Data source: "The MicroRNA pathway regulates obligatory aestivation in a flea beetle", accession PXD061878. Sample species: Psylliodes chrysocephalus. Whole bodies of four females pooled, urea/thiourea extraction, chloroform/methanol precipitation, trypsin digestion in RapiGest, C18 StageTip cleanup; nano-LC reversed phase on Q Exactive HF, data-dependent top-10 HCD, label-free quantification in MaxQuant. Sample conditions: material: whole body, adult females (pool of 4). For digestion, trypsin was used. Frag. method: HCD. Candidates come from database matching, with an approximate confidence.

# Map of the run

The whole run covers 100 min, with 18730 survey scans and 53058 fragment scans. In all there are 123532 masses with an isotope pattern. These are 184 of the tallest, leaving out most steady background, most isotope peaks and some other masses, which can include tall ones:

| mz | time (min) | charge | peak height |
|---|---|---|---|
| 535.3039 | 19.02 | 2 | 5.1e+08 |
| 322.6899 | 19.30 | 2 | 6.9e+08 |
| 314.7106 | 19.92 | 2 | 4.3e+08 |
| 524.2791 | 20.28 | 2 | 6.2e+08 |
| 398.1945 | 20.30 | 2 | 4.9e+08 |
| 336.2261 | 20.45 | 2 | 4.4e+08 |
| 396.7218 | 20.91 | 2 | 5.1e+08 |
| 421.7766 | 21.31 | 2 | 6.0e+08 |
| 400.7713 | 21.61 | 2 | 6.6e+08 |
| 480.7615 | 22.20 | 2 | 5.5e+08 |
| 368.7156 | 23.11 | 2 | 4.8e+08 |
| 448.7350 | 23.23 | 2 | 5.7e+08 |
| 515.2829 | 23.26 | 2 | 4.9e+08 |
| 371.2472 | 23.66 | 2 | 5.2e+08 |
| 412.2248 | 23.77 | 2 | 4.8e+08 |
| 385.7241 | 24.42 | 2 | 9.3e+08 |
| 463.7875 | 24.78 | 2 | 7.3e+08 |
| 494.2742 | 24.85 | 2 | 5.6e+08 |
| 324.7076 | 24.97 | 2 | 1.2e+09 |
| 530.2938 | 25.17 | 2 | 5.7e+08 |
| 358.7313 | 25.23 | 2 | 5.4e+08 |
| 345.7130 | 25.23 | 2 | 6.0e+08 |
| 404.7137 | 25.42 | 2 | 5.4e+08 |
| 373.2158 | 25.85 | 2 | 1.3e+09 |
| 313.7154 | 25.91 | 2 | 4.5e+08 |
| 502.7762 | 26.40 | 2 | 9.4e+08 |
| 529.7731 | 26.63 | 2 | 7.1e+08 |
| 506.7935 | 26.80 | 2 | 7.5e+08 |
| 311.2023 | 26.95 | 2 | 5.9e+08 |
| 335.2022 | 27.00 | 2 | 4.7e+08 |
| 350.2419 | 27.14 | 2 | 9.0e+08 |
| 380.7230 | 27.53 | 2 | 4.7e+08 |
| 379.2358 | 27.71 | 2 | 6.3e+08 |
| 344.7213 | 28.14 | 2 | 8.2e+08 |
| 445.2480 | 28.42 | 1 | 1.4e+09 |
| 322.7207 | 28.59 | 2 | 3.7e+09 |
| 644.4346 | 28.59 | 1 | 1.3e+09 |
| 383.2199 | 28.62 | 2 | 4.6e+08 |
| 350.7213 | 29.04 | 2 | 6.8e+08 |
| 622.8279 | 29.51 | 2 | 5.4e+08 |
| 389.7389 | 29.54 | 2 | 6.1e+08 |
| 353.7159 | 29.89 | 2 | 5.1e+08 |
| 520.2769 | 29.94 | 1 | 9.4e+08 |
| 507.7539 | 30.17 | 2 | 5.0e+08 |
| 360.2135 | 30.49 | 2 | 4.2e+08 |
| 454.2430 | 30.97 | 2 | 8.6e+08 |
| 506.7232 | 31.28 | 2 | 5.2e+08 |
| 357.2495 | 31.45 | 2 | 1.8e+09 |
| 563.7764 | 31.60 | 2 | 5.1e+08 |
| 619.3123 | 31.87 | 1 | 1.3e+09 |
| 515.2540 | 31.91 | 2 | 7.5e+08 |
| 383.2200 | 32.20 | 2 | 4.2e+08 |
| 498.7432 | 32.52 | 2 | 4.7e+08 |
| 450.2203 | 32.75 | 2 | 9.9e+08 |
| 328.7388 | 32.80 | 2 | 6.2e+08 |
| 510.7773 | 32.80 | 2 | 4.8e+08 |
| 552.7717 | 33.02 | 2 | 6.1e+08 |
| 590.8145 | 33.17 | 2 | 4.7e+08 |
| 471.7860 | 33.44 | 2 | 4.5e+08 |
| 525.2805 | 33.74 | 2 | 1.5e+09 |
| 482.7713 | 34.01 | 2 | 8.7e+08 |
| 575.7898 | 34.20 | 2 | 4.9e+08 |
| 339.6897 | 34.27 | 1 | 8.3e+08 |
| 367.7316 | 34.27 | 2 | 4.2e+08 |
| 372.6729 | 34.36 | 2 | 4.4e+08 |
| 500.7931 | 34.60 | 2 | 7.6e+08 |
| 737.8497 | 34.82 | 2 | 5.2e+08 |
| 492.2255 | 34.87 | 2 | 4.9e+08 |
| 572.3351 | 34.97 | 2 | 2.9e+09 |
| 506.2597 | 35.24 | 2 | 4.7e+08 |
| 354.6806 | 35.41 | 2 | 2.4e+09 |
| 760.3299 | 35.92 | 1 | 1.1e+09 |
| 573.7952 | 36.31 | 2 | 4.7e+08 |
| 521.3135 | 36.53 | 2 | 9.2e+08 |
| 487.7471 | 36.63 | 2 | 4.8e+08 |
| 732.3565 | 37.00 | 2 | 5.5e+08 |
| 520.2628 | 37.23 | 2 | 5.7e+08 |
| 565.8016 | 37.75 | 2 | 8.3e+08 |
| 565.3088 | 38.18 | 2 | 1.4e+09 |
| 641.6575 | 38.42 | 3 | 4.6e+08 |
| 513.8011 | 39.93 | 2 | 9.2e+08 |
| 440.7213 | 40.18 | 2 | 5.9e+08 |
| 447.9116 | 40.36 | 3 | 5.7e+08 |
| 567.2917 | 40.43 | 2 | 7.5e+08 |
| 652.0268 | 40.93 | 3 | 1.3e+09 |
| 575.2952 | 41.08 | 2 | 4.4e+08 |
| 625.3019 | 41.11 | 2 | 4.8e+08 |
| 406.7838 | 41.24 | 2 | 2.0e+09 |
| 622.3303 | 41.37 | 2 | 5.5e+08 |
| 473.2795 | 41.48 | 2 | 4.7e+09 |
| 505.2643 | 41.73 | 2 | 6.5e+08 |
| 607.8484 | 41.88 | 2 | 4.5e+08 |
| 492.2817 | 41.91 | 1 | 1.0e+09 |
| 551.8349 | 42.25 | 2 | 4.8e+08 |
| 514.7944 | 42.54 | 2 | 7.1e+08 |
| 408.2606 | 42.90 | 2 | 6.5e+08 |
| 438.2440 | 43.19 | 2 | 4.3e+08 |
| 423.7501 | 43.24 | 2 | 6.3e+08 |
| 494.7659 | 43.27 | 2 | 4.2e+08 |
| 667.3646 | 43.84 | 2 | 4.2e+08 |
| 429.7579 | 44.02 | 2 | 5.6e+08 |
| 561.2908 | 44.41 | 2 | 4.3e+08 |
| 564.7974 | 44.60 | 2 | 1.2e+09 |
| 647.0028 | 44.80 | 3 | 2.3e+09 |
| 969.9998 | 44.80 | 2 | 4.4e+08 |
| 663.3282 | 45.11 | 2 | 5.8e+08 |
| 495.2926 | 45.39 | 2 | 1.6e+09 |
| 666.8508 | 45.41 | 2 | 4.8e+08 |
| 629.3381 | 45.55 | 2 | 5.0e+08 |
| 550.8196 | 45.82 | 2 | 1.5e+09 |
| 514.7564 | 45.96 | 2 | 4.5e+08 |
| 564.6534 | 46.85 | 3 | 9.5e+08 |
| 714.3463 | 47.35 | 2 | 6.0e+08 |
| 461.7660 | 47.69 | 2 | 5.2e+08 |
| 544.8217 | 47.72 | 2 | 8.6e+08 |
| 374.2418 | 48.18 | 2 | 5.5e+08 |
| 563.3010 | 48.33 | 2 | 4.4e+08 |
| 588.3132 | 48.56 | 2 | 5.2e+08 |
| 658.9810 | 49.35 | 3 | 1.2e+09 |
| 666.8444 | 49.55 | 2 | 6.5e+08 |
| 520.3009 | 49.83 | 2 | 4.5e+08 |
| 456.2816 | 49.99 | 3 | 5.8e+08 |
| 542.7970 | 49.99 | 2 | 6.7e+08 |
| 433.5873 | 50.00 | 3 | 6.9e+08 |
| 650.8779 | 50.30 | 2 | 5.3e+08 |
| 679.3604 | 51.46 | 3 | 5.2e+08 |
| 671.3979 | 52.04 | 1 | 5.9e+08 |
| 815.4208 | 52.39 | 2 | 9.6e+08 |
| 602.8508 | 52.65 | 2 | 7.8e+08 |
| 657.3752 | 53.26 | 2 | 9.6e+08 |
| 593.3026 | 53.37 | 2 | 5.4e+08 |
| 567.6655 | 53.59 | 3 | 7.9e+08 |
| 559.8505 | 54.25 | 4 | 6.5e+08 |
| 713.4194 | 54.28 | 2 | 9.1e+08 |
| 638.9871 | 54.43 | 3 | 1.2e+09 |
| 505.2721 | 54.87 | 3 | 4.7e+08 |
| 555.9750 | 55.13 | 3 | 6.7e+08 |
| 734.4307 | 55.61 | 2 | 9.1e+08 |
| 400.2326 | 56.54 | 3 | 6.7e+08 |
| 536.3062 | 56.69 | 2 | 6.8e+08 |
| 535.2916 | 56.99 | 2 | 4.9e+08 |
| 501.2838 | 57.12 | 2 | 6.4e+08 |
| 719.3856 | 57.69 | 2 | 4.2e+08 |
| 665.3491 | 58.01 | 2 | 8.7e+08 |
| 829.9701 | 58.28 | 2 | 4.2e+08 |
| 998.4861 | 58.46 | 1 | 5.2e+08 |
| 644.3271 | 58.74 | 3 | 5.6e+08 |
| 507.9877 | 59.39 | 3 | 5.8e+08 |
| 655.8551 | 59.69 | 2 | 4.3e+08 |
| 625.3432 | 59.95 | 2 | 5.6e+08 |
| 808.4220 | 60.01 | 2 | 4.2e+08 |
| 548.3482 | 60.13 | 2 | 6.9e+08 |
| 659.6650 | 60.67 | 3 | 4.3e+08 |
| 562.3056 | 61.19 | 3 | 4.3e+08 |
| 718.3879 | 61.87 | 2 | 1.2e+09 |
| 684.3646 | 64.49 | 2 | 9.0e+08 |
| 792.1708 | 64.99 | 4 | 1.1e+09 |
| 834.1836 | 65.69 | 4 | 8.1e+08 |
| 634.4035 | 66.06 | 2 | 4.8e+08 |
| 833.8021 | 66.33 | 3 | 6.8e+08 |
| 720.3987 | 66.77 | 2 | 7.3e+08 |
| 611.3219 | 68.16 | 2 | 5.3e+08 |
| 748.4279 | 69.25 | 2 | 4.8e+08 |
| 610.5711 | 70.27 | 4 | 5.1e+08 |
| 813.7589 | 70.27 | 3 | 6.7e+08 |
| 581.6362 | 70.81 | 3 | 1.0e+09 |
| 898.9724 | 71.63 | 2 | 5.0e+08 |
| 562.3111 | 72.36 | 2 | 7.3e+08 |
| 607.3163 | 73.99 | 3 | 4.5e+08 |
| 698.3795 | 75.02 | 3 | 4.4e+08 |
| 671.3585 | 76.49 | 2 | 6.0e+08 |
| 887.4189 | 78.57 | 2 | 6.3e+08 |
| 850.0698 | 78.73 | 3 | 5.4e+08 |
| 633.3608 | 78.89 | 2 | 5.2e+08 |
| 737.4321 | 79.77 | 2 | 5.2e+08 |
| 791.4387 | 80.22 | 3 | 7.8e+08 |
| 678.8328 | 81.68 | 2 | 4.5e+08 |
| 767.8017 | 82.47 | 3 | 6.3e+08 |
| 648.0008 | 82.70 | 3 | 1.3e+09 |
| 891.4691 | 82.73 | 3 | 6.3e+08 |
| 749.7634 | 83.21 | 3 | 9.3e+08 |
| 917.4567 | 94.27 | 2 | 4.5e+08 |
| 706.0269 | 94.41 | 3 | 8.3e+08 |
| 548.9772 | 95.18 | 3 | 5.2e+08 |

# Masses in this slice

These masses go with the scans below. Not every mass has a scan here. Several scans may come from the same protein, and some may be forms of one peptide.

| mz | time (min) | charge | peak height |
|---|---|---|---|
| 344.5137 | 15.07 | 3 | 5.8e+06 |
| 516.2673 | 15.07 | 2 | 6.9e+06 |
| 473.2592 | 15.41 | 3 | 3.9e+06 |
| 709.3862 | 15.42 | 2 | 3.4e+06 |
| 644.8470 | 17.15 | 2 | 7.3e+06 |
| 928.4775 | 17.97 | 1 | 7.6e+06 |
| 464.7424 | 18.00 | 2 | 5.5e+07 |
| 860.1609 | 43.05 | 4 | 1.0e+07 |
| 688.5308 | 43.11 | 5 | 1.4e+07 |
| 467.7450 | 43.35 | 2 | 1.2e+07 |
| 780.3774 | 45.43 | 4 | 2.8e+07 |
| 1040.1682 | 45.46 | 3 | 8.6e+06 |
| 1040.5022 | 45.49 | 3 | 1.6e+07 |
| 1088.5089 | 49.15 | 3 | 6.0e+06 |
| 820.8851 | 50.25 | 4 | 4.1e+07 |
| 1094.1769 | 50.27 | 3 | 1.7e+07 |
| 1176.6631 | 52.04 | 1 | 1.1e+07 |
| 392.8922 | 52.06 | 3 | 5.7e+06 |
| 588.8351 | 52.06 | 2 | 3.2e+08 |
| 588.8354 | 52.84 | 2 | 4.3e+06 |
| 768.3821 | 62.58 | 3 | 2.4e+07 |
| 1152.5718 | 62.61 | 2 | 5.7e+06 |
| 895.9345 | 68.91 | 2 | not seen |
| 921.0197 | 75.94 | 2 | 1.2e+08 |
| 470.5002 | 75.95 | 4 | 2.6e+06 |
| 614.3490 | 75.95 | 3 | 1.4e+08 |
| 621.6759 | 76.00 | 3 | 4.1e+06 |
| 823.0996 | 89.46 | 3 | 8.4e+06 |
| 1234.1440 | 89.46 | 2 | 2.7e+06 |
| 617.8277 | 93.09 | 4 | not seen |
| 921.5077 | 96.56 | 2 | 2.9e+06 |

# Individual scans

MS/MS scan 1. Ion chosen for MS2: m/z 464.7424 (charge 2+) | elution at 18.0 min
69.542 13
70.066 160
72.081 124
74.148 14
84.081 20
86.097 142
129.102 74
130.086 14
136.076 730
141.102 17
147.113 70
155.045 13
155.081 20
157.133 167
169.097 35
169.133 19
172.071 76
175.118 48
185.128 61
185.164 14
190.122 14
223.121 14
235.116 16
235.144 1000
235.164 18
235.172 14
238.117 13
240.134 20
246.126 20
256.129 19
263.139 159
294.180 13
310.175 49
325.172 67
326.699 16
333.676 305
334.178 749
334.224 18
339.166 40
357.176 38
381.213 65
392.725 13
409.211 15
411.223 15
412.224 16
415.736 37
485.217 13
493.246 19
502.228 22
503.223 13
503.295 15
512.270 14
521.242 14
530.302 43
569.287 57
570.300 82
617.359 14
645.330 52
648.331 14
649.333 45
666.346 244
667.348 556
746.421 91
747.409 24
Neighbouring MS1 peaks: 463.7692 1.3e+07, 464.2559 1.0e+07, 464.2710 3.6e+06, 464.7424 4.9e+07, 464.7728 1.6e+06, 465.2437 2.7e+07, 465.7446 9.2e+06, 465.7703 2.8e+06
Potential peptides:
- YVPGTTYK (confidence 99%)
Peak identities:
70.07	imm P
72.08	imm V
84.08	imm K-NH3
129.10	y1-H2O
130.09	y1-NH3
136.08	imm Y
147.11	y1
155.08	PG internal
235.14	a2
238.12	PGT-H2O internal
256.13	PGT internal
263.14	b2
310.18	y2
333.68	y6++
357.18	PGTT internal
411.22	y3
512.27	y4
569.29	y5
648.33	y6-H2O
666.35	y6
747.41	y7-H2O

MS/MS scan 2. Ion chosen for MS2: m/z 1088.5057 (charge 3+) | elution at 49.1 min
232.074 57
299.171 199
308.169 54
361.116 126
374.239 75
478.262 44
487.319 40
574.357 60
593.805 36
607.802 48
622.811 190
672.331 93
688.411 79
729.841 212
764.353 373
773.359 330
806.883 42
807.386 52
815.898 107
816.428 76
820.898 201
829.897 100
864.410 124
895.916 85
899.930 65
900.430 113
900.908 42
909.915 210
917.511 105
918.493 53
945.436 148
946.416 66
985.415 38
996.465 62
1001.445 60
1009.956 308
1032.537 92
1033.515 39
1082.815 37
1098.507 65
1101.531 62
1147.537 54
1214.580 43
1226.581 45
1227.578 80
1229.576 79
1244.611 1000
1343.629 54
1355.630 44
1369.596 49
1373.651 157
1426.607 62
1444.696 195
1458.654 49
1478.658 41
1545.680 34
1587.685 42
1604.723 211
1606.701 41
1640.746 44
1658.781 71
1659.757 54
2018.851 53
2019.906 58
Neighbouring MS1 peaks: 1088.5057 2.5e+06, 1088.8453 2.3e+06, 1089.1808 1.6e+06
Potential peptides: no peptide assigned

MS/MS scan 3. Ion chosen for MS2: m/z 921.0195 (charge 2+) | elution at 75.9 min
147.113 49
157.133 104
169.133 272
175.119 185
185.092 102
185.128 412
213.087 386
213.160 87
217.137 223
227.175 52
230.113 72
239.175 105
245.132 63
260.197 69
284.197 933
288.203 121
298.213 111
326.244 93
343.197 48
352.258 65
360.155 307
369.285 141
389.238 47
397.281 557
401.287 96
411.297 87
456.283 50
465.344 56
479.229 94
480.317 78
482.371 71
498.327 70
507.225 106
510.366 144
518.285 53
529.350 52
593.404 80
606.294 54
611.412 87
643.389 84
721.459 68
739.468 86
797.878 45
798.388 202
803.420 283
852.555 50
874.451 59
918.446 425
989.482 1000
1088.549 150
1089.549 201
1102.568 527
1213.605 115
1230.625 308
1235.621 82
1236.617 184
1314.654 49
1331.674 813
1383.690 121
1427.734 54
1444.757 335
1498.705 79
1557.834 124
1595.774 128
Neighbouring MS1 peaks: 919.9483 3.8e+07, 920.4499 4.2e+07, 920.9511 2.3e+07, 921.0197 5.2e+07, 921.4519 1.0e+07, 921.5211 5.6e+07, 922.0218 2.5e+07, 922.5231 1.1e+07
Potential peptides:
- ALVLLTQLADC(cam)NQLLR (confidence 99%)
Peak identities:
157.13	a2
175.12	y1
185.13	b2
213.16	LV internal
227.18	LL internal
230.11	TQ internal
284.20	b3
288.20	y2
326.24	LVL internal
343.20	LTQ internal
369.29	a4
397.28	b4
401.29	y3
456.28	LLTQ internal
482.37	a5
510.37	b5
529.35	y4
593.40	b6-H2O
611.41	b6
643.39	y5
721.46	b7-H2O
739.47	b7
803.42	y6
852.56	b8
918.45	y7
989.48	y8
1102.57	y9
1213.61	y10-NH3
1230.63	y10
1314.65	y11-NH3
1331.67	y11
1427.73	y12-NH3
1444.76	y12
1557.83	y13
Further peaks fit a co-eluting peptide: LMPDFFVDENLEEIK (2+, m/z 919.95): y1 147.11, b2 245.13, y2 260.20, y3 389.24, y4 518.29, y7 874.45, y9 1088.55, y10 1235.62

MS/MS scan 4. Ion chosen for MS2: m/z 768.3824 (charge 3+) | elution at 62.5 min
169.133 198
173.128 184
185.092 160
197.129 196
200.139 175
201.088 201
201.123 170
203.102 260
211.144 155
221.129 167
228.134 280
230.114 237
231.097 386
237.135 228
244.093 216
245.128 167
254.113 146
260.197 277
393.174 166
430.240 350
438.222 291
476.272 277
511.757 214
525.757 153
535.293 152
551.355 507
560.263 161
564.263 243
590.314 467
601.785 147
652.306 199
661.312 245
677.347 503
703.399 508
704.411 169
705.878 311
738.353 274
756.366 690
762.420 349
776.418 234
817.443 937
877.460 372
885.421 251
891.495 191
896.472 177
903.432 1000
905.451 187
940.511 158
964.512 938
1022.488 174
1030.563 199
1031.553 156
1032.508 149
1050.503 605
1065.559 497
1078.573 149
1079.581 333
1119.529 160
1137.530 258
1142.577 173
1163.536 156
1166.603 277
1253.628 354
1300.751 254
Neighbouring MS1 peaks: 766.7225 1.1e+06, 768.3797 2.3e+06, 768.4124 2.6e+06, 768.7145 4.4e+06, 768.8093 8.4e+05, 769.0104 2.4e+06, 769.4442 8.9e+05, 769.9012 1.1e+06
Potential peptides:
- ENLRQDFFSTTFNLNSEIK (confidence 99%)
Peak identities:
185.09	TT-H2O internal
200.14	NL-CO internal
203.10	TT internal
228.13	NL internal
244.09	b2
260.20	y2
476.27	y4
525.76	b8++
560.26	b9-H2O++
590.31	y5
661.31	b11-H2O++
703.40	y6
738.35	b6-H2O
756.37	b6
817.44	y7
885.42	b7-H2O
903.43	b7
964.51	y8
1050.50	b8
1065.56	y9
1119.53	b9-H2O
1137.53	b9
1166.60	y10
1253.63	y11

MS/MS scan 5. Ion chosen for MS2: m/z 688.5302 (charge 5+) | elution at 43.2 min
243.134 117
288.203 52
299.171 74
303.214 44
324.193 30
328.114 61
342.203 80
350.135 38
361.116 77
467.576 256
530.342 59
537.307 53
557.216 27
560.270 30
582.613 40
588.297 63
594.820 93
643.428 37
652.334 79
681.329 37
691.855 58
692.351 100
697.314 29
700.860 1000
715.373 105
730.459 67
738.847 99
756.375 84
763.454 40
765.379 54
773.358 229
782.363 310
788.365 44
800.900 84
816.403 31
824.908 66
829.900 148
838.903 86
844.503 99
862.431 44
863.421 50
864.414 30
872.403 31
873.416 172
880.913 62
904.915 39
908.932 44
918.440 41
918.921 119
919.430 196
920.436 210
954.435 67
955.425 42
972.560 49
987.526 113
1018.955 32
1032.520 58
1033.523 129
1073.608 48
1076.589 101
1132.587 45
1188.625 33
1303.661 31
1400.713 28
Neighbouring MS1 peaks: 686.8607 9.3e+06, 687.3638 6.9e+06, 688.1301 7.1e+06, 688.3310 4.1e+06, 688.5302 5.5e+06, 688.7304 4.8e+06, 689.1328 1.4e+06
Potential peptides:
- AVQLNFHDGHLEDSIC(cam)AEPDDTQNSLNIKR isolated at M+2 (confidence 99%)
Peak identities:
243.13	LE internal
299.17	b3
303.21	y2
328.11	PDD internal
361.12	C(cam)AE internal
467.58	y12+++
530.34	y4
537.31	y9++
557.22	PDDTQ internal
560.27	b10++
594.82	y10++
643.43	y5
652.33	y11++
681.33	b12++
691.86	y12-H2O++
692.35	y12-NH3++
700.86	y12++
730.46	y6
738.85	b13++
756.38	y13-H2O++
765.38	y13++
782.36	b14++
800.90	y14++
829.90	b15-H2O++
838.90	b15++
844.50	y7
872.40	y15-NH3++
880.91	y15++
918.92	b16++
919.43	b16++ iso1
954.44	b17++
972.56	y8
1018.96	b18++
1073.61	y9
1188.63	y10
1303.66	y11
1400.71	y12

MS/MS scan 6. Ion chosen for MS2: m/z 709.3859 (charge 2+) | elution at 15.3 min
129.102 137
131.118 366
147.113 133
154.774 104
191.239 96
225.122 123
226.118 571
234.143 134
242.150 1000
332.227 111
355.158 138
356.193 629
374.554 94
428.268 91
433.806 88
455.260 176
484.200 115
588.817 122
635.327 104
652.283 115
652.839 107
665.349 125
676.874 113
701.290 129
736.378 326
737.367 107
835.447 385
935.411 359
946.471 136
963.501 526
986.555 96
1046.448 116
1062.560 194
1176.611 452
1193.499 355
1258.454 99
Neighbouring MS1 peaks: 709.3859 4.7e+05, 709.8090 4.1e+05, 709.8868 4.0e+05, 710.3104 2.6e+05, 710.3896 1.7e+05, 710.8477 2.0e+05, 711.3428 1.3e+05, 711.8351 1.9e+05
Potential peptides:
- LQNVQVTTSN(deam)GKK (confidence 90%)
Peak identities:
129.10	y1-H2O
147.11	y1
225.12	b2-NH3
242.15	b2
332.23	y3
356.19	b3
455.26	b4
588.82	y11++
635.33	y6
652.84	y12++
665.35	b6-NH3
736.38	y7
835.45	y8
946.47	y9-NH3
963.50	y9
1062.56	y10
1176.61	y11

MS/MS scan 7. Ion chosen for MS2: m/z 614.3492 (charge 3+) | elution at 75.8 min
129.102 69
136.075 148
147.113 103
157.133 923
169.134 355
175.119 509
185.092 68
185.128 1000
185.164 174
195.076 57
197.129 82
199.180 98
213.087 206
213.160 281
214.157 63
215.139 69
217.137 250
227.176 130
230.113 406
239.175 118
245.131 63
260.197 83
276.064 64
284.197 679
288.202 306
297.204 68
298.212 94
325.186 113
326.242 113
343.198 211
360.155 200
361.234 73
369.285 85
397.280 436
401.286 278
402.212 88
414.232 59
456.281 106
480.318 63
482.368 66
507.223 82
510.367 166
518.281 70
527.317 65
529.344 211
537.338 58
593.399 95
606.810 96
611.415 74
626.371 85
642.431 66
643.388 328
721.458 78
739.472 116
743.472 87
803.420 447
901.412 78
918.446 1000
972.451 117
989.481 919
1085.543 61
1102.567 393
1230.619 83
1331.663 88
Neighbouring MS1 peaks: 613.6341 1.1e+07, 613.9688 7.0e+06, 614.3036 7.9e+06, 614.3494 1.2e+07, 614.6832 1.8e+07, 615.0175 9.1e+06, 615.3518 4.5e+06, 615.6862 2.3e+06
Same neutral mass as scan 3, at another charge and at about the same time. Shared peaks include that scan's y4, y5, y6, y7, y8, y9, y10 and y11.
Potential peptides:
- ALVLLTQLADC(cam)NQLLR (confidence 99%)
Peak identities:
157.13	a2
175.12	y1
185.13	b2
185.16	LV-CO internal
197.13	LT-H2O internal
199.18	LL-CO internal
213.16	LV internal
215.14	LT internal
227.18	LL internal
230.11	TQ internal
276.06	DC(cam) internal
284.20	b3
288.20	y2
325.19	LTQ-H2O internal
326.24	LVL internal
343.20	LTQ internal
369.29	a4
397.28	b4
401.29	y3
402.21	y6++
414.23	TQLA internal
456.28	LLTQ internal
482.37	a5
510.37	b5
529.34	y4
593.40	b6-H2O
606.81	y10-H2O++
611.42	b6
643.39	y5
721.46	b7-H2O
739.47	b7
803.42	y6
901.41	y7-NH3
918.45	y7
972.45	y8-NH3
989.48	y8
1085.54	y9-NH3
1102.57	y9
1230.62	y10
1331.66	y11

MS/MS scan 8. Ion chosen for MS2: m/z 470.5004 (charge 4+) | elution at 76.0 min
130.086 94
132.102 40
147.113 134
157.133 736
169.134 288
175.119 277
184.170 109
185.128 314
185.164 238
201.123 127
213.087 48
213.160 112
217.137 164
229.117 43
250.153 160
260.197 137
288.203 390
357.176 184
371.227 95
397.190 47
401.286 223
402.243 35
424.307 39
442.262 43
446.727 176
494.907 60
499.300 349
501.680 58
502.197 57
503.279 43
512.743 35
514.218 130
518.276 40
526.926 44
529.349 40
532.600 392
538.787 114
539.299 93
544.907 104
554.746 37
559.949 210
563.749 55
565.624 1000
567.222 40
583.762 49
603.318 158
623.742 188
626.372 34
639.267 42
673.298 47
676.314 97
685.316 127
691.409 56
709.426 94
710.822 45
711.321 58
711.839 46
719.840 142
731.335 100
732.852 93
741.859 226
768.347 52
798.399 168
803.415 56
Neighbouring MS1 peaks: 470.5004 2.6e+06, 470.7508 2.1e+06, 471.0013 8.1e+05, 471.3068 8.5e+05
Compared with scan 7, this peptide measures about 37.95 Da heavier. Shared peaks include scan 7's b2, y1, y2, y3, y4 and y6.
Potential peptides:
- ALVLLTQLADC(cam)NQLLR and a calcium ion in place of two protons (+37.947 Da), position not fixed by the fragments (confidence 90%)
Peak identities:
157.13	a2
175.12	y1
185.13	b2
288.20	y2
401.29	y3
514.22	y8++
529.35	y4
676.31	y11-H2O++
685.32	y11++
732.85	y12-H2O++
741.86	y12++
798.40	y13++
803.42	y6

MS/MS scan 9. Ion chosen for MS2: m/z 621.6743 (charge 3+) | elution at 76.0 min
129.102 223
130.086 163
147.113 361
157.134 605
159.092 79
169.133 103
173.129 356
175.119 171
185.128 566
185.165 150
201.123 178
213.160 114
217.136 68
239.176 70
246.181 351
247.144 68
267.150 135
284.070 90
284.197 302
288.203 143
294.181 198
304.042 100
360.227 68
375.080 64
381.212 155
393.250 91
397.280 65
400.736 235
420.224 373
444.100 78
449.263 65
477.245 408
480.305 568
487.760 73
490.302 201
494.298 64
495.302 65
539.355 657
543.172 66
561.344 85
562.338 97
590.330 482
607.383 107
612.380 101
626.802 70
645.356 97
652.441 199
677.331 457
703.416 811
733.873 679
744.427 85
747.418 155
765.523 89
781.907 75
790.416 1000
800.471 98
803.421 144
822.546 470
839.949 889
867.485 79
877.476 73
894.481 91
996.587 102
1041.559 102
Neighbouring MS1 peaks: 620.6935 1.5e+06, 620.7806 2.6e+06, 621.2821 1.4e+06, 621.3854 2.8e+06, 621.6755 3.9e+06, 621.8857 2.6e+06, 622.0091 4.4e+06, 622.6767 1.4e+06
Compared with scan 7, this peptide measures about 21.98 Da heavier. Recurring here: scan 7's b2, b3, b4, y1, y2 and y6.
Potential peptides:
- ALVLLTQLADC(cam)NQLLR plus a sodium ion in place of a proton (+21.982 Da), site not determined (confidence 90%)
Peak identities:
157.13	a2
175.12	y1
185.13	b2
284.20	b3
288.20	y2
397.28	b4
626.80	y10++
677.33	y11++
733.87	y12++
781.91	y13-NH3++
790.42	y13++
803.42	y6
839.95	y14++

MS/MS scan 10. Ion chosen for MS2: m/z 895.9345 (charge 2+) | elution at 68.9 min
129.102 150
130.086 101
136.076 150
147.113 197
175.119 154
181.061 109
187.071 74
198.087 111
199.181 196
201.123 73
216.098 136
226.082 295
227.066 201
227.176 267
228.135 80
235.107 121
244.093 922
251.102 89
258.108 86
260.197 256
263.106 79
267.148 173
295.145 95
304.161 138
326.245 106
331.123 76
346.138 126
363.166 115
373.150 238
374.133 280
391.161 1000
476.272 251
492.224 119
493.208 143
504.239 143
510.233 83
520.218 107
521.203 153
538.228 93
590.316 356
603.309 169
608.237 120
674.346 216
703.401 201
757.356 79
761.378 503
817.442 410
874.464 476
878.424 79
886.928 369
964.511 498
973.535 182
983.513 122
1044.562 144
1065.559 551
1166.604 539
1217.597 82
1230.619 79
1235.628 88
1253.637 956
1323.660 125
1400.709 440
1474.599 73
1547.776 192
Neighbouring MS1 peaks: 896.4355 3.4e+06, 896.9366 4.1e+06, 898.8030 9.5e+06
Relative to scan 4, the neutral mass is about 512.27 Da lighter. Recurring here: that scan's y4, y5, y6, y7, y8, y9, y10 and y11. Shifted by that mass: scan 4's b6 to 244.09 (b2 here), b7 to 391.16 (b3 here), b8 to 538.23 (b4 here).
Potential peptides:
- QDFFSTTFNLNSEIK (confidence 99%)
Peak identities:
129.10	y1-H2O
130.09	y1-NH3
147.11	y1
216.10	a2
226.08	b2-H2O
227.07	b2-NH3
228.14	NL internal
235.11	FS internal
244.09	b2
260.20	y2
267.15	FF-CO internal
295.15	FF internal
331.12	NSE internal
363.17	a3
373.15	b3-H2O
374.13	b3-NH3
391.16	b3
476.27	y4
510.23	a4
520.22	b4-H2O
521.20	b4-NH3
538.23	b4
590.32	y5
608.24	b5-NH3
703.40	y6
817.44	y7
886.93	prec-H2O++
964.51	y8
1065.56	y9
1166.60	y10
1235.63	y11-H2O
1253.64	y11
1400.71	y12
1547.78	y13

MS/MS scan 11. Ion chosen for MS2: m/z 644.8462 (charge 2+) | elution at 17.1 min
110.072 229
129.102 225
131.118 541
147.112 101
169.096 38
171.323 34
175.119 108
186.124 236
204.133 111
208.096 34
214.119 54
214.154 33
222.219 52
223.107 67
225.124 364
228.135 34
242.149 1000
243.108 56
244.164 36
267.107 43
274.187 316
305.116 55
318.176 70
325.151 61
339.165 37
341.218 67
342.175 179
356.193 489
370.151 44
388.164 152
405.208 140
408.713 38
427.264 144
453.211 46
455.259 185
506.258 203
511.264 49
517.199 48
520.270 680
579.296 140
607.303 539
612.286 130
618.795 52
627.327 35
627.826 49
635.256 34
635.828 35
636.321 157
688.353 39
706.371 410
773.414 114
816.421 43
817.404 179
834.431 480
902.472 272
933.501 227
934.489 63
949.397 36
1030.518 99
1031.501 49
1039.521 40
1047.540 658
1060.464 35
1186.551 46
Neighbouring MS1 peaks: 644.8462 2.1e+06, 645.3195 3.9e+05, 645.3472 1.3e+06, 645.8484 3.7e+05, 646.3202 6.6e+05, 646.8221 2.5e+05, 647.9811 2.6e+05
Against scan 6, this peptide measures about 129.08 Da lighter. Recurring here: that scan's b2, b3, b4 and y1. Shifted by that mass: that scan's y6 to 506.26 (y5 here), y7 to 607.30 (y6 here), y8 to 706.37 (y7 here), y9 to 834.43 (y8 here), y10 to 933.50 (y9 here).
Potential peptides:
- LQNVQVTTSNGK (confidence 99%)
Peak identities:
129.10	y1-H2O
147.11	y1
186.12	y2-H2O
204.13	y2
214.12	NV internal
214.15	a2
225.12	b2-NH3
228.14	VQ internal
242.15	b2
243.11	QN internal
318.18	y3
339.17	b3-NH3
342.18	QNV internal
356.19	b3
405.21	y4
408.71	y8-H2O++
427.26	a4
455.26	b4
506.26	y5
579.30	y11-H2O++
607.30	y6
706.37	y7
816.42	y8-H2O
817.40	y8-NH3
834.43	y8
933.50	y9
1030.52	y10-NH3
1047.54	y10
Further peaks fit a co-eluting peptide: SYHEEFRPPK (2+, m/z 645.32): y2 244.16, y3 341.22, b3 388.16, b4 517.20, y7 902.47

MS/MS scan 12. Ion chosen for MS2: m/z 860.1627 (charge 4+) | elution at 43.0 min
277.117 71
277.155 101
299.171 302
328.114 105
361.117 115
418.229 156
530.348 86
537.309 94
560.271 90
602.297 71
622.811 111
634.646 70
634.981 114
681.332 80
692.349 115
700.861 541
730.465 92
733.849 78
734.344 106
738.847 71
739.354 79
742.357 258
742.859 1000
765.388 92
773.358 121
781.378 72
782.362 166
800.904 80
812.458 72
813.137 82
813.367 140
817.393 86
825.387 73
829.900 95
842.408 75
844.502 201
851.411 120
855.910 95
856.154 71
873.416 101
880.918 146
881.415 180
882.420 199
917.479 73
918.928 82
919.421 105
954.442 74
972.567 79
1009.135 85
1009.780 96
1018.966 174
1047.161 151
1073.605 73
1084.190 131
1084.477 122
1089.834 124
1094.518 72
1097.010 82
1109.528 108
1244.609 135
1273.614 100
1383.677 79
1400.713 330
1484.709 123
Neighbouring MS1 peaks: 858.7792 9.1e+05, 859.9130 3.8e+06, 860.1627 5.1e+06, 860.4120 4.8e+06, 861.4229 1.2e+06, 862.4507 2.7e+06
Potential peptides:
- AVQLNFHDGHLEDSIC(cam)AEPDDTQNSLNIKR isolated at M+1 (confidence 99%)
Peak identities:
299.17	b3
328.11	PDD internal
361.12	C(cam)AE internal
530.35	y4
537.31	y9++
560.27	b10++
681.33	b12++
692.35	y12-NH3++
700.86	y12++
730.47	y6
738.85	b13++
739.35	b13++ iso1
765.39	y13++
773.36	y20+++
782.36	b14++
800.90	y14++
829.90	b15-H2O++
844.50	y7
880.92	y15++
881.42	y15++ iso1
918.93	b16++
919.42	b16++ iso1
954.44	b17++
972.57	y8
1009.14	y26+++
1018.97	b18++
1073.61	y9
1383.68	y12-NH3
1400.71	y12

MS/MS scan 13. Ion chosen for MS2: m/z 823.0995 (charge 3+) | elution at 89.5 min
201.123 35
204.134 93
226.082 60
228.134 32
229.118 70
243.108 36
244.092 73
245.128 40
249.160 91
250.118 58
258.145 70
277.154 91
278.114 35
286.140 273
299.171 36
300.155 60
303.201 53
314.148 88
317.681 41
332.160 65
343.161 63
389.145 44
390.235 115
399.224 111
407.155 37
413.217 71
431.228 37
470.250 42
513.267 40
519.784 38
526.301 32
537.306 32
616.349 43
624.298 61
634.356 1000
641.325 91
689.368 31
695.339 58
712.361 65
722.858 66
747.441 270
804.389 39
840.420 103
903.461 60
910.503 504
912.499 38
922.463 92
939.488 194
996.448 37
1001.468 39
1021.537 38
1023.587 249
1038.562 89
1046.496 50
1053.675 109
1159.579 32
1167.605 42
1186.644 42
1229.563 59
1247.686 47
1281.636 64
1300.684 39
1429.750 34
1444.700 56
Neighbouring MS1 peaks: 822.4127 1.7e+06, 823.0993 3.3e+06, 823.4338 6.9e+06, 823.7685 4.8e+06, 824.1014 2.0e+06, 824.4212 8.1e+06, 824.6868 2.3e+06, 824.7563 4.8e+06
Potential peptides:
- N(deam)GILNQAQVVENYLYIPFSVGK (confidence 90%)
Peak identities:
201.12	VE-CO internal
204.13	y2
226.08	EN-H2O internal
228.13	LN internal
229.12	VE internal
243.11	NQ internal
244.09	EN internal
245.13	PF internal
249.16	YL-CO internal
250.12	NY-CO internal
258.15	a3
277.15	YL internal
278.11	NY internal
286.14	b3
299.17	AQV internal
303.20	y3
314.15	NQA internal
317.68	y6++
332.16	PFS internal
343.16	VEN internal
389.15	ENY-H2O internal
390.24	y4
399.22	b4
407.16	ENY internal
431.23	PFSV internal
513.27	b5
537.31	y5
616.35	y6-H2O
624.30	b6-NH3
634.36	y6
641.33	b6
695.34	b7-NH3
712.36	b7
747.44	y7
840.42	b8
910.50	y8
922.46	b9-NH3
939.49	b9
1021.54	b10-NH3
1023.59	y9
1038.56	b10
1167.61	b11
1186.64	y10
1281.64	b12
1300.68	y11
1444.70	b13

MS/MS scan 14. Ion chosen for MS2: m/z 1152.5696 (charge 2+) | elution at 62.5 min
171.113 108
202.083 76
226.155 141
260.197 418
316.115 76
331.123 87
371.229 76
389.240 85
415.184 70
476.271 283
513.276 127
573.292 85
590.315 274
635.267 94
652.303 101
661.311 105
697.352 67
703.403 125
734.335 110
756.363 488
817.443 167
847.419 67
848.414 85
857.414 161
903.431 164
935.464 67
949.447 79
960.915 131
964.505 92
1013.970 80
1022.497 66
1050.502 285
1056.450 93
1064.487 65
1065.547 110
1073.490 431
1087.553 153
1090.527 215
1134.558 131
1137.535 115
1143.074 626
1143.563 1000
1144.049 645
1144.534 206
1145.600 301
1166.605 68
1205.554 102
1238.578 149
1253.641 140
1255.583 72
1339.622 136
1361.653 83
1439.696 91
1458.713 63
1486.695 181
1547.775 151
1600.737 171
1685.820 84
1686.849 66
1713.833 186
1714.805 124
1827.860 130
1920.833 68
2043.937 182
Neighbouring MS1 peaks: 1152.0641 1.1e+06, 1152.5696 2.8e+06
Potential peptides:
- ENLRQDFFSTTFNLNSEIK isolated at M+1 (confidence 99%)
Peak identities:
202.08	NS internal
260.20	y2
331.12	NSE internal
371.23	y3-H2O
389.24	y3
476.27	y4
513.28	b4
573.29	y5-NH3
590.32	y5
661.31	b11-H2O++
703.40	y6
756.36	b6
817.44	y7
848.41	b14-H2O++
857.41	b14++
903.43	b7
949.45	b16-NH3++
964.51	y8
1013.97	b17-NH3++
1050.50	b8
1065.55	y9
1087.55	y18++
1137.54	b9
1143.07	prec-H2O++
1143.56	prec-NH3++
1166.61	y10
1238.58	b10
1253.64	y11
1339.62	b11
1486.70	b12
1547.78	y13
1600.74	b13
1685.82	a14
1713.83	b14
1827.86	b15
2043.94	b17

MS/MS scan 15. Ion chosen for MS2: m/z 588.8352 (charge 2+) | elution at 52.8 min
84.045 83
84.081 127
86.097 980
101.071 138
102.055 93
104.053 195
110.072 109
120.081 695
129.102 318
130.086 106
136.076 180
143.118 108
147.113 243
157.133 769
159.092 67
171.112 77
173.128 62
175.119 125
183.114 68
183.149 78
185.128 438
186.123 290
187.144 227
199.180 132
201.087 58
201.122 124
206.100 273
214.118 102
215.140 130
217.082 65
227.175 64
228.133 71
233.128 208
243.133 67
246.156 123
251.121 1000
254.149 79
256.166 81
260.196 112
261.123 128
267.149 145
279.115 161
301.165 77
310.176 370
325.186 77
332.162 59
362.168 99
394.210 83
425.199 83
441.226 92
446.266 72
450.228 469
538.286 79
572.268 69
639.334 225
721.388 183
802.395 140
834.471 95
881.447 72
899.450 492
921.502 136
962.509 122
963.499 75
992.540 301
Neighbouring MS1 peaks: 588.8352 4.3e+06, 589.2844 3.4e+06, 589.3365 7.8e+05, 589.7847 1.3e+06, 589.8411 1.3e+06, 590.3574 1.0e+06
Potential peptides:
- AIASLFQADLK (confidence 99%)
Peak identities:
84.05	imm Q-NH3
84.08	imm K-NH3
86.10	imm L/I
101.07	imm Q
120.08	imm F
129.10	y1-H2O
130.09	y1-NH3
147.11	y1
157.13	a2
185.13	b2
256.17	b3
260.20	y2
325.19	b4-H2O
721.39	y6
834.47	y7
921.50	y8
992.54	y9
Further peaks fit a co-eluting peptide: MFPYTLDYK (2+, m/z 589.28): b2 279.12, y2 310.18, y4 538.29, y5 639.33, y6 802.40, y7 899.45

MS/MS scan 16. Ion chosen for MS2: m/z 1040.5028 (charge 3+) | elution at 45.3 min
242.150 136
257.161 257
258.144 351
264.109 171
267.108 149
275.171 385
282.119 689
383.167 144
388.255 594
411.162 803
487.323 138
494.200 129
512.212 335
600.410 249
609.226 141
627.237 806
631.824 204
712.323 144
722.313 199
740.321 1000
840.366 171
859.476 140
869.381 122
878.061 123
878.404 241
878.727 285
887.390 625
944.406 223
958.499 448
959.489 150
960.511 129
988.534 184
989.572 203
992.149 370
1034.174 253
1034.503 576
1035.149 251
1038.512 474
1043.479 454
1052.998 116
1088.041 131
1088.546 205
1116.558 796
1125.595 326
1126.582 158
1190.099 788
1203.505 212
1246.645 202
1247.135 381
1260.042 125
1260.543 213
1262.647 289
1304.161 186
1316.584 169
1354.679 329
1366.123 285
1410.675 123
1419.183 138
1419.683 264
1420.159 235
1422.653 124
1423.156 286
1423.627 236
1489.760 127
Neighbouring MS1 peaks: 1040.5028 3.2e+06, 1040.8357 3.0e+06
Potential peptides:
- SGHETDIFGVC(cam)PTEVVQHHESGDLVIQK isolated at M+1 (confidence 99%)
Peak identities:
242.15	IQ internal
257.16	y2-H2O
258.14	y2-NH3
264.11	b3-H2O
267.11	HE internal
275.17	y2
282.12	b3
383.17	a4
388.26	y3
411.16	b4
487.32	y4
494.20	b5-H2O
512.21	b5
600.41	y5
609.23	b6-H2O
627.24	b6
631.82	y11++
712.32	a7
722.31	b7-H2O
740.32	b7
859.48	y8
869.38	b8-H2O
887.39	b8
944.41	b9
958.50	y17++
988.53	y9
992.15	y26+++
1034.17	prec-H2O+++
1034.50	prec-NH3+++
1038.51	y18++
1043.48	b10
1088.04	y19++
1088.55	y19++ iso1
1116.56	y20++
1125.60	y10
1190.10	y21++
1203.51	b11
1246.65	y22++
1247.14	y22++ iso1
1260.04	b23++
1260.54	b23++ iso1
1262.65	y11
1304.16	y23++
1316.58	b24++
1354.68	y24++
1366.12	b25++
1410.68	y25-NH3++
1419.18	y25++
1419.68	y25++ iso1
1422.65	b26++
1423.16	b26++ iso1
1489.76	y13

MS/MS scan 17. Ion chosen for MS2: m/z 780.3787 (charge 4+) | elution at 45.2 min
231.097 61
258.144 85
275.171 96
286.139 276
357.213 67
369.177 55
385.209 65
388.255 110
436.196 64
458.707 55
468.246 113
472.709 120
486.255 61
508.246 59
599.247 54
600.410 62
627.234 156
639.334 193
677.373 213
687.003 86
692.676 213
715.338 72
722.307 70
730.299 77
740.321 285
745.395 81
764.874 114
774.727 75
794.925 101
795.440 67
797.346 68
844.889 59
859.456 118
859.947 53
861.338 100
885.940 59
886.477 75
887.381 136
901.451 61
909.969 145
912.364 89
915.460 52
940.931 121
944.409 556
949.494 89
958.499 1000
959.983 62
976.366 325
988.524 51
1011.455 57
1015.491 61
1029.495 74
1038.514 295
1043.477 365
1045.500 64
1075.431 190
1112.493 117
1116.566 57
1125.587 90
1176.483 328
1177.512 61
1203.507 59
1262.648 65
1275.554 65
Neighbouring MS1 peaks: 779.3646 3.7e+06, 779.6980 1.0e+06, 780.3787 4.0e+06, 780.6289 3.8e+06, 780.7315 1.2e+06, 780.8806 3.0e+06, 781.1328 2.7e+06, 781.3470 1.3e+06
Potential peptides:
- SGHETDIFGVC(cam)PTEVVQHHESGDLVIQK (confidence 99%)
Peak identities:
231.10	ET internal
258.14	y2-NH3
275.17	y2
286.14	GDL internal
385.21	GDLV internal
388.26	y3
472.71	b9++
486.26	y9-NH3++
600.41	y5
627.23	b6
639.33	y17+++
692.68	y18+++
722.31	b7-H2O
740.32	b7
745.40	y13++
794.93	y14++
859.46	y15++
887.38	b8
901.45	y16-NH3++
909.97	y16++
944.41	b9
949.49	y17-H2O++
958.50	y17++
988.52	y9
1015.49	a10
1038.51	y18++
1043.48	b10
1116.57	y20++
1125.59	y10
1203.51	b11
1262.65	y11

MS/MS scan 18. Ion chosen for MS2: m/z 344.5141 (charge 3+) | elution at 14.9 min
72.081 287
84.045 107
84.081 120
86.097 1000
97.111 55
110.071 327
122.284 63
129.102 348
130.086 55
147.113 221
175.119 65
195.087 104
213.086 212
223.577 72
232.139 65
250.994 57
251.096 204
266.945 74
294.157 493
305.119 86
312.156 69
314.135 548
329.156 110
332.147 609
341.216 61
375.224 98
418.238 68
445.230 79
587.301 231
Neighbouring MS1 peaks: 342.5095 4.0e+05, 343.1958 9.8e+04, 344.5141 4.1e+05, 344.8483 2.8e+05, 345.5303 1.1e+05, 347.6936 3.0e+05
Potential peptides:
- HGHIPDVEK (confidence 98%)
Peak identities:
72.08	imm V
84.05	imm E-H2O
84.08	imm K-NH3
86.10	imm L/I
110.07	imm H
129.10	y1-H2O
130.09	y1-NH3
147.11	y1
195.09	b2
213.09	PD internal
294.16	y5++
312.16	PDV internal
314.14	b3-H2O
329.16	b6++
332.15	b3
375.22	y3
445.23	b4
587.30	y5

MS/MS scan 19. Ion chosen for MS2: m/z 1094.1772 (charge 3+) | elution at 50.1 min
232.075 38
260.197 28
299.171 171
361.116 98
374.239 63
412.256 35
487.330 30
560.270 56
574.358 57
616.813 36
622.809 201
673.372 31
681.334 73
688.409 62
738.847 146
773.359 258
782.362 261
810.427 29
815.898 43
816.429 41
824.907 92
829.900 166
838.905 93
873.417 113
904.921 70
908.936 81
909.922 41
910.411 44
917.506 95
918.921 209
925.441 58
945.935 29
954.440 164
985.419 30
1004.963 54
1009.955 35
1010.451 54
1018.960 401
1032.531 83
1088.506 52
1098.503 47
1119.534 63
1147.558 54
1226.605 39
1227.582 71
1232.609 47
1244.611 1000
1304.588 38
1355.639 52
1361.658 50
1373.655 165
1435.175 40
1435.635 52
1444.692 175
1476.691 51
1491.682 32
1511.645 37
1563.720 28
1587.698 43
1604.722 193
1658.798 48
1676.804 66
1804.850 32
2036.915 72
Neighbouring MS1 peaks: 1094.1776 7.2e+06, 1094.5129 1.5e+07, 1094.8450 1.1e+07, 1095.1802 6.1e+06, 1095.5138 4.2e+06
Potential peptides:
- AVQLNFHDGHLEDSIC(cam)AEPDDTQNSLNIK (confidence 99%)
Peak identities:
232.08	C(cam)A internal
260.20	y2
299.17	b3
361.12	C(cam)AE internal
374.24	y3
412.26	b4
560.27	b10++
574.36	y5
616.81	b11++
622.81	y11++
673.37	b6
681.33	b12++
738.85	b13++
773.36	b14-H2O++
782.36	b14++
810.43	b7
829.90	b15-H2O++
838.91	b15++
909.92	b16-H2O++
910.41	b16-NH3++
917.51	y8
918.92	b16++
954.44	b17++
1009.96	b18-H2O++
1010.45	b18-NH3++
1018.96	b18++
1032.53	y9
1088.51	prec-NH3+++
1119.53	b10
1147.56	y10
1226.61	y11-H2O
1227.58	y11-NH3
1232.61	b11
1244.61	y11
1304.59	y23++
1355.64	y12-H2O
1361.66	b12
1373.66	y12
1444.69	y13
1476.69	b13
1491.68	y26++
1563.72	b14
1587.70	y14-NH3
1604.72	y14
1658.80	b15-H2O
1676.80	b15
1804.85	y16
2036.92	b18

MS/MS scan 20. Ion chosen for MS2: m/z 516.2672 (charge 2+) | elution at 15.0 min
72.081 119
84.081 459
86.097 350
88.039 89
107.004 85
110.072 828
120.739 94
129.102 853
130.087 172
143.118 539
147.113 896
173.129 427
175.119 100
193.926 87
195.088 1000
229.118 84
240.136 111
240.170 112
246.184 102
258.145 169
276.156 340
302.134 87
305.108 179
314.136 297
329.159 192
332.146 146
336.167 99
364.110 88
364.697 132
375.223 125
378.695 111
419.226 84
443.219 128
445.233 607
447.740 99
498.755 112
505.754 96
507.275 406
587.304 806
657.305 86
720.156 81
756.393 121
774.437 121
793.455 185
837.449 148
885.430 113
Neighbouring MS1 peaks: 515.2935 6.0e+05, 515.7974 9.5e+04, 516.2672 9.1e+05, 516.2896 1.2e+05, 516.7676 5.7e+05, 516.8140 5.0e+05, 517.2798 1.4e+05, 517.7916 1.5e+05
Same neutral mass as scan 18, at another charge and at about the same time. Shared peaks include scan 18's b2, b3, b4, b6++, y1, y3 and y5.
Potential peptides:
- HGHIPDVEK (confidence 99%)
Peak identities:
72.08	imm V
84.08	imm K-NH3
86.10	imm L/I
88.04	imm D
110.07	imm H
129.10	y1-H2O
130.09	y1-NH3
147.11	y1
195.09	b2
229.12	VE internal
258.15	y2-H2O
276.16	y2
314.14	b3-H2O
329.16	b6++
332.15	b3
375.22	y3
378.70	b7++
419.23	y7++
443.22	b8++
445.23	b4
447.74	y8++
587.30	y5
657.31	b6
756.39	b7
837.45	y7
885.43	b8

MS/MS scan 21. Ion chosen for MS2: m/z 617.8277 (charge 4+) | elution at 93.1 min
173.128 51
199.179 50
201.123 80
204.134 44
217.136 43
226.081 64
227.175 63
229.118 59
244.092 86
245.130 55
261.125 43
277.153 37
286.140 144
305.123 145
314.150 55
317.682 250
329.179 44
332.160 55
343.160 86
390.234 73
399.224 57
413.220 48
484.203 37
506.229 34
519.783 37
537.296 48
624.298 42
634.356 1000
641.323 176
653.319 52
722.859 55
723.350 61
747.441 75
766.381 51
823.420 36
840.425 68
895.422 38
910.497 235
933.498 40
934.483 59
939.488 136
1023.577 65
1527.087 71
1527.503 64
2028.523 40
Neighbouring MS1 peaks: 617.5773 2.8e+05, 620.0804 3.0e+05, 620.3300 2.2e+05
Potential peptides:
- N(deam)GILNQAQVVENYLYIPFSVGK isolated at M+1 (confidence 90%)
Peak identities:
199.18	IL-CO internal
201.12	VE-CO internal
204.13	y2
226.08	EN-H2O internal
227.18	IL internal
229.12	VE internal
244.09	EN internal
245.13	PF internal
277.15	YL internal
286.14	b3
314.15	PFS-H2O internal
317.68	y6++
332.16	PFS internal
343.16	VEN internal
390.23	y4
399.22	b4
624.30	b6-NH3
634.36	y6
641.32	b6
747.44	y7
840.43	b8
910.50	y8
939.49	b9
1023.58	y9

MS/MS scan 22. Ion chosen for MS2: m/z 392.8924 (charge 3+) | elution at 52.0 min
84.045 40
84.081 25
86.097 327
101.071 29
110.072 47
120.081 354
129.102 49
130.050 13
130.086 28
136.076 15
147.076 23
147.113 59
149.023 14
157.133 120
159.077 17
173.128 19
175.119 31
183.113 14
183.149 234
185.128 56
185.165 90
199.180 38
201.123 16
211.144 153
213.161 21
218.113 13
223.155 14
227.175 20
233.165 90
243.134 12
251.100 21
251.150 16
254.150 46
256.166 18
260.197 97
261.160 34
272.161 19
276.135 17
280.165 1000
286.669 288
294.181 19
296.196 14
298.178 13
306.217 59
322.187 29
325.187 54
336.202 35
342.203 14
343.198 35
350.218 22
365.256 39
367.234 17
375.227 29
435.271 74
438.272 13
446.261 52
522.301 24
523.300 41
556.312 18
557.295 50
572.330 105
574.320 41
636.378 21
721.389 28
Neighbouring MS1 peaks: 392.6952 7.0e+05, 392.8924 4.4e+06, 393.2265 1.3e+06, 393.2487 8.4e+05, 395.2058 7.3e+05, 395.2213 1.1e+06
Same neutral mass as scan 15, at another charge. The peaks in common include scan 15's b2, b3, y1, y2 and y6.
Potential peptides:
- AIASLFQADLK (confidence 99%)
Peak identities:
84.05	imm Q-NH3
84.08	imm K-NH3
86.10	imm L/I
101.07	imm Q
120.08	imm F
129.10	y1-H2O
130.09	y1-NH3
147.11	y1
157.13	a2
185.13	b2
254.15	IAS-H2O internal
256.17	b3
260.20	y2
272.16	IAS internal
325.19	b4-H2O
343.20	b4
375.23	y3
438.27	b5-H2O
446.26	y4
556.31	y5-H2O
557.30	y5-NH3
574.32	y5
721.39	y6

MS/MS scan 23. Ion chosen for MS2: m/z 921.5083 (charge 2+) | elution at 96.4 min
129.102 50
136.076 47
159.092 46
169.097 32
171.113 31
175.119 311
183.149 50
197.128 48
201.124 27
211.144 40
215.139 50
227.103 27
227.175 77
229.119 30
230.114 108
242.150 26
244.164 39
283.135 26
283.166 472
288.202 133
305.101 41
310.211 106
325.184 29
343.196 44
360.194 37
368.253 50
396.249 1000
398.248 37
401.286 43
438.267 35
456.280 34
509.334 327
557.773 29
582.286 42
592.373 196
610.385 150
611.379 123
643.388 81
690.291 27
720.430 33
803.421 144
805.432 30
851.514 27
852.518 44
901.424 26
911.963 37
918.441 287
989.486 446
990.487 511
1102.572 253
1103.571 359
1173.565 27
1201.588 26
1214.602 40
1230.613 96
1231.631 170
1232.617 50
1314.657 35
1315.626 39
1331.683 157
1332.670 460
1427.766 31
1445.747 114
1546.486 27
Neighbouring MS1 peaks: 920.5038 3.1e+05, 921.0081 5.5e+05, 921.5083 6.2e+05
Against scan 7, the neutral mass is about 0.98 Da heavier. The peaks in common include that scan's y1, y2, y3, y5, y6, y7, y8 and y9.
Potential peptides:
- ALVLLTQ(deam)LADC(cam)NQLLR (confidence 95%)
Peak identities:
175.12	y1
288.20	y2
401.29	y3
643.39	y5
803.42	y6
901.42	y7-NH3
918.44	y7
989.49	y8
990.49	y8 iso1
1102.57	y9
1214.60	y10-NH3
1231.63	y10
1314.66	y11-H2O
1315.63	y11-NH3
1332.67	y11
1445.75	y12

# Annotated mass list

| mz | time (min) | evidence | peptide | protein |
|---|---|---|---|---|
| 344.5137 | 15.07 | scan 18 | HGHIPDVEK | Apolipophorin (A0A9P0CET2) |
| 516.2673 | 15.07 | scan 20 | HGHIPDVEK | Apolipophorin (A0A9P0CET2) |
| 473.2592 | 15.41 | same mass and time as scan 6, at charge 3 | LQNVQVTTSN(deam)GKK | Apolipophorin (A0A9P0CET2) |
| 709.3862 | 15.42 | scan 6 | LQNVQVTTSN(deam)GKK | Apolipophorin (A0A9P0CET2) |
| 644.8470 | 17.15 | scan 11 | LQNVQVTTSNGK | Apolipophorin (A0A9P0CET2) |
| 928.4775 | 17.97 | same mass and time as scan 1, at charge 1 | YVPGTTYK | Apolipophorin (A0A9P0CET2) |
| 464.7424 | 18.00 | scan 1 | YVPGTTYK | Apolipophorin (A0A9P0CET2) |
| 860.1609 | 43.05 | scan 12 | AVQLNFHDGHLEDSIC(cam)AEPDDTQNSLNIKR isolated at M+1 | Apolipophorin (A0A9P0CET2) |
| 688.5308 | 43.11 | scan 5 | AVQLNFHDGHLEDSIC(cam)AEPDDTQNSLNIKR isolated at M+2 | Apolipophorin (A0A9P0CET2) |
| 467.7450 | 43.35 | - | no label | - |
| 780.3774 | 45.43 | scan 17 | SGHETDIFGVC(cam)PTEVVQHHESGDLVIQK | Apolipophorin (A0A9P0CET2) |
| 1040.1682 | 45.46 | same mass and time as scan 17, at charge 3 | SGHETDIFGVC(cam)PTEVVQHHESGDLVIQK | Apolipophorin (A0A9P0CET2) |
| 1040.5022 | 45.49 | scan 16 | SGHETDIFGVC(cam)PTEVVQHHESGDLVIQK isolated at M+1 | Apolipophorin (A0A9P0CET2) |
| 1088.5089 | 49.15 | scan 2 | no label | - |
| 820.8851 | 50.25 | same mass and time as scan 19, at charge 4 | AVQLNFHDGHLEDSIC(cam)AEPDDTQNSLNIK | Apolipophorin (A0A9P0CET2) |
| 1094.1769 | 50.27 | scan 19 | AVQLNFHDGHLEDSIC(cam)AEPDDTQNSLNIK | Apolipophorin (A0A9P0CET2) |
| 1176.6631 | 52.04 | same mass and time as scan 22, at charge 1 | AIASLFQADLK | Apolipophorin (A0A9P0CET2) |
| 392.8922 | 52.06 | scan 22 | AIASLFQADLK | Apolipophorin (A0A9P0CET2) |
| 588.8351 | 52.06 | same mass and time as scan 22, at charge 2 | AIASLFQADLK | Apolipophorin (A0A9P0CET2) |
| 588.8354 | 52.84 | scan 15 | AIASLFQADLK | Apolipophorin (A0A9P0CET2) |
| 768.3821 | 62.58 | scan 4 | ENLRQDFFSTTFNLNSEIK | Apolipophorin (A0A9P0CET2) |
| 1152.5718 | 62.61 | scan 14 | ENLRQDFFSTTFNLNSEIK isolated at M+1 | Apolipophorin (A0A9P0CET2) |
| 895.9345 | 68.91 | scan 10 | QDFFSTTFNLNSEIK | Apolipophorin (A0A9P0CET2) |
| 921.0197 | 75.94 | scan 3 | ALVLLTQLADC(cam)NQLLR | Apolipophorin (A0A9P0CET2) |
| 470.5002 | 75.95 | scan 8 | ALVLLTQLADC(cam)NQLLR plus a calcium ion in place of two protons (+37.947 Da), site not determined | Apolipophorin (A0A9P0CET2) |
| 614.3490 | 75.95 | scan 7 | ALVLLTQLADC(cam)NQLLR | Apolipophorin (A0A9P0CET2) |
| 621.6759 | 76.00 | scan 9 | ALVLLTQLADC(cam)NQLLR and a sodium ion in place of a proton (+21.982 Da), position not fixed by the fragments | Apolipophorin (A0A9P0CET2) |
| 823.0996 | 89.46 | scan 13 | N(deam)GILNQAQVVENYLYIPFSVGK | Apolipophorin (A0A9P0CET2) |
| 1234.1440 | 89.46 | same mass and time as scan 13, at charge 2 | N(deam)GILNQAQVVENYLYIPFSVGK | Apolipophorin (A0A9P0CET2) |
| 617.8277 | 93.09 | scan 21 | N(deam)GILNQAQVVENYLYIPFSVGK isolated at M+1 | Apolipophorin (A0A9P0CET2) |
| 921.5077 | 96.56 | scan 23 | ALVLLTQ(deam)LADC(cam)NQLLR | Apolipophorin (A0A9P0CET2) |

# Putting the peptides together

- Scans 1, 3, 4, 5, 6, 7, 8, 9, 10, 11, 12, 13, 14, 15, 16, 17, 18, 19, 20, 21, 22 and 23: 12 peptides of Apolipophorin (PSYICH_LOCUS3168, A0A9P0CET2). These scans cover residues 41-48, 73-179, 190-208 and 225-246 of its 3356 residues.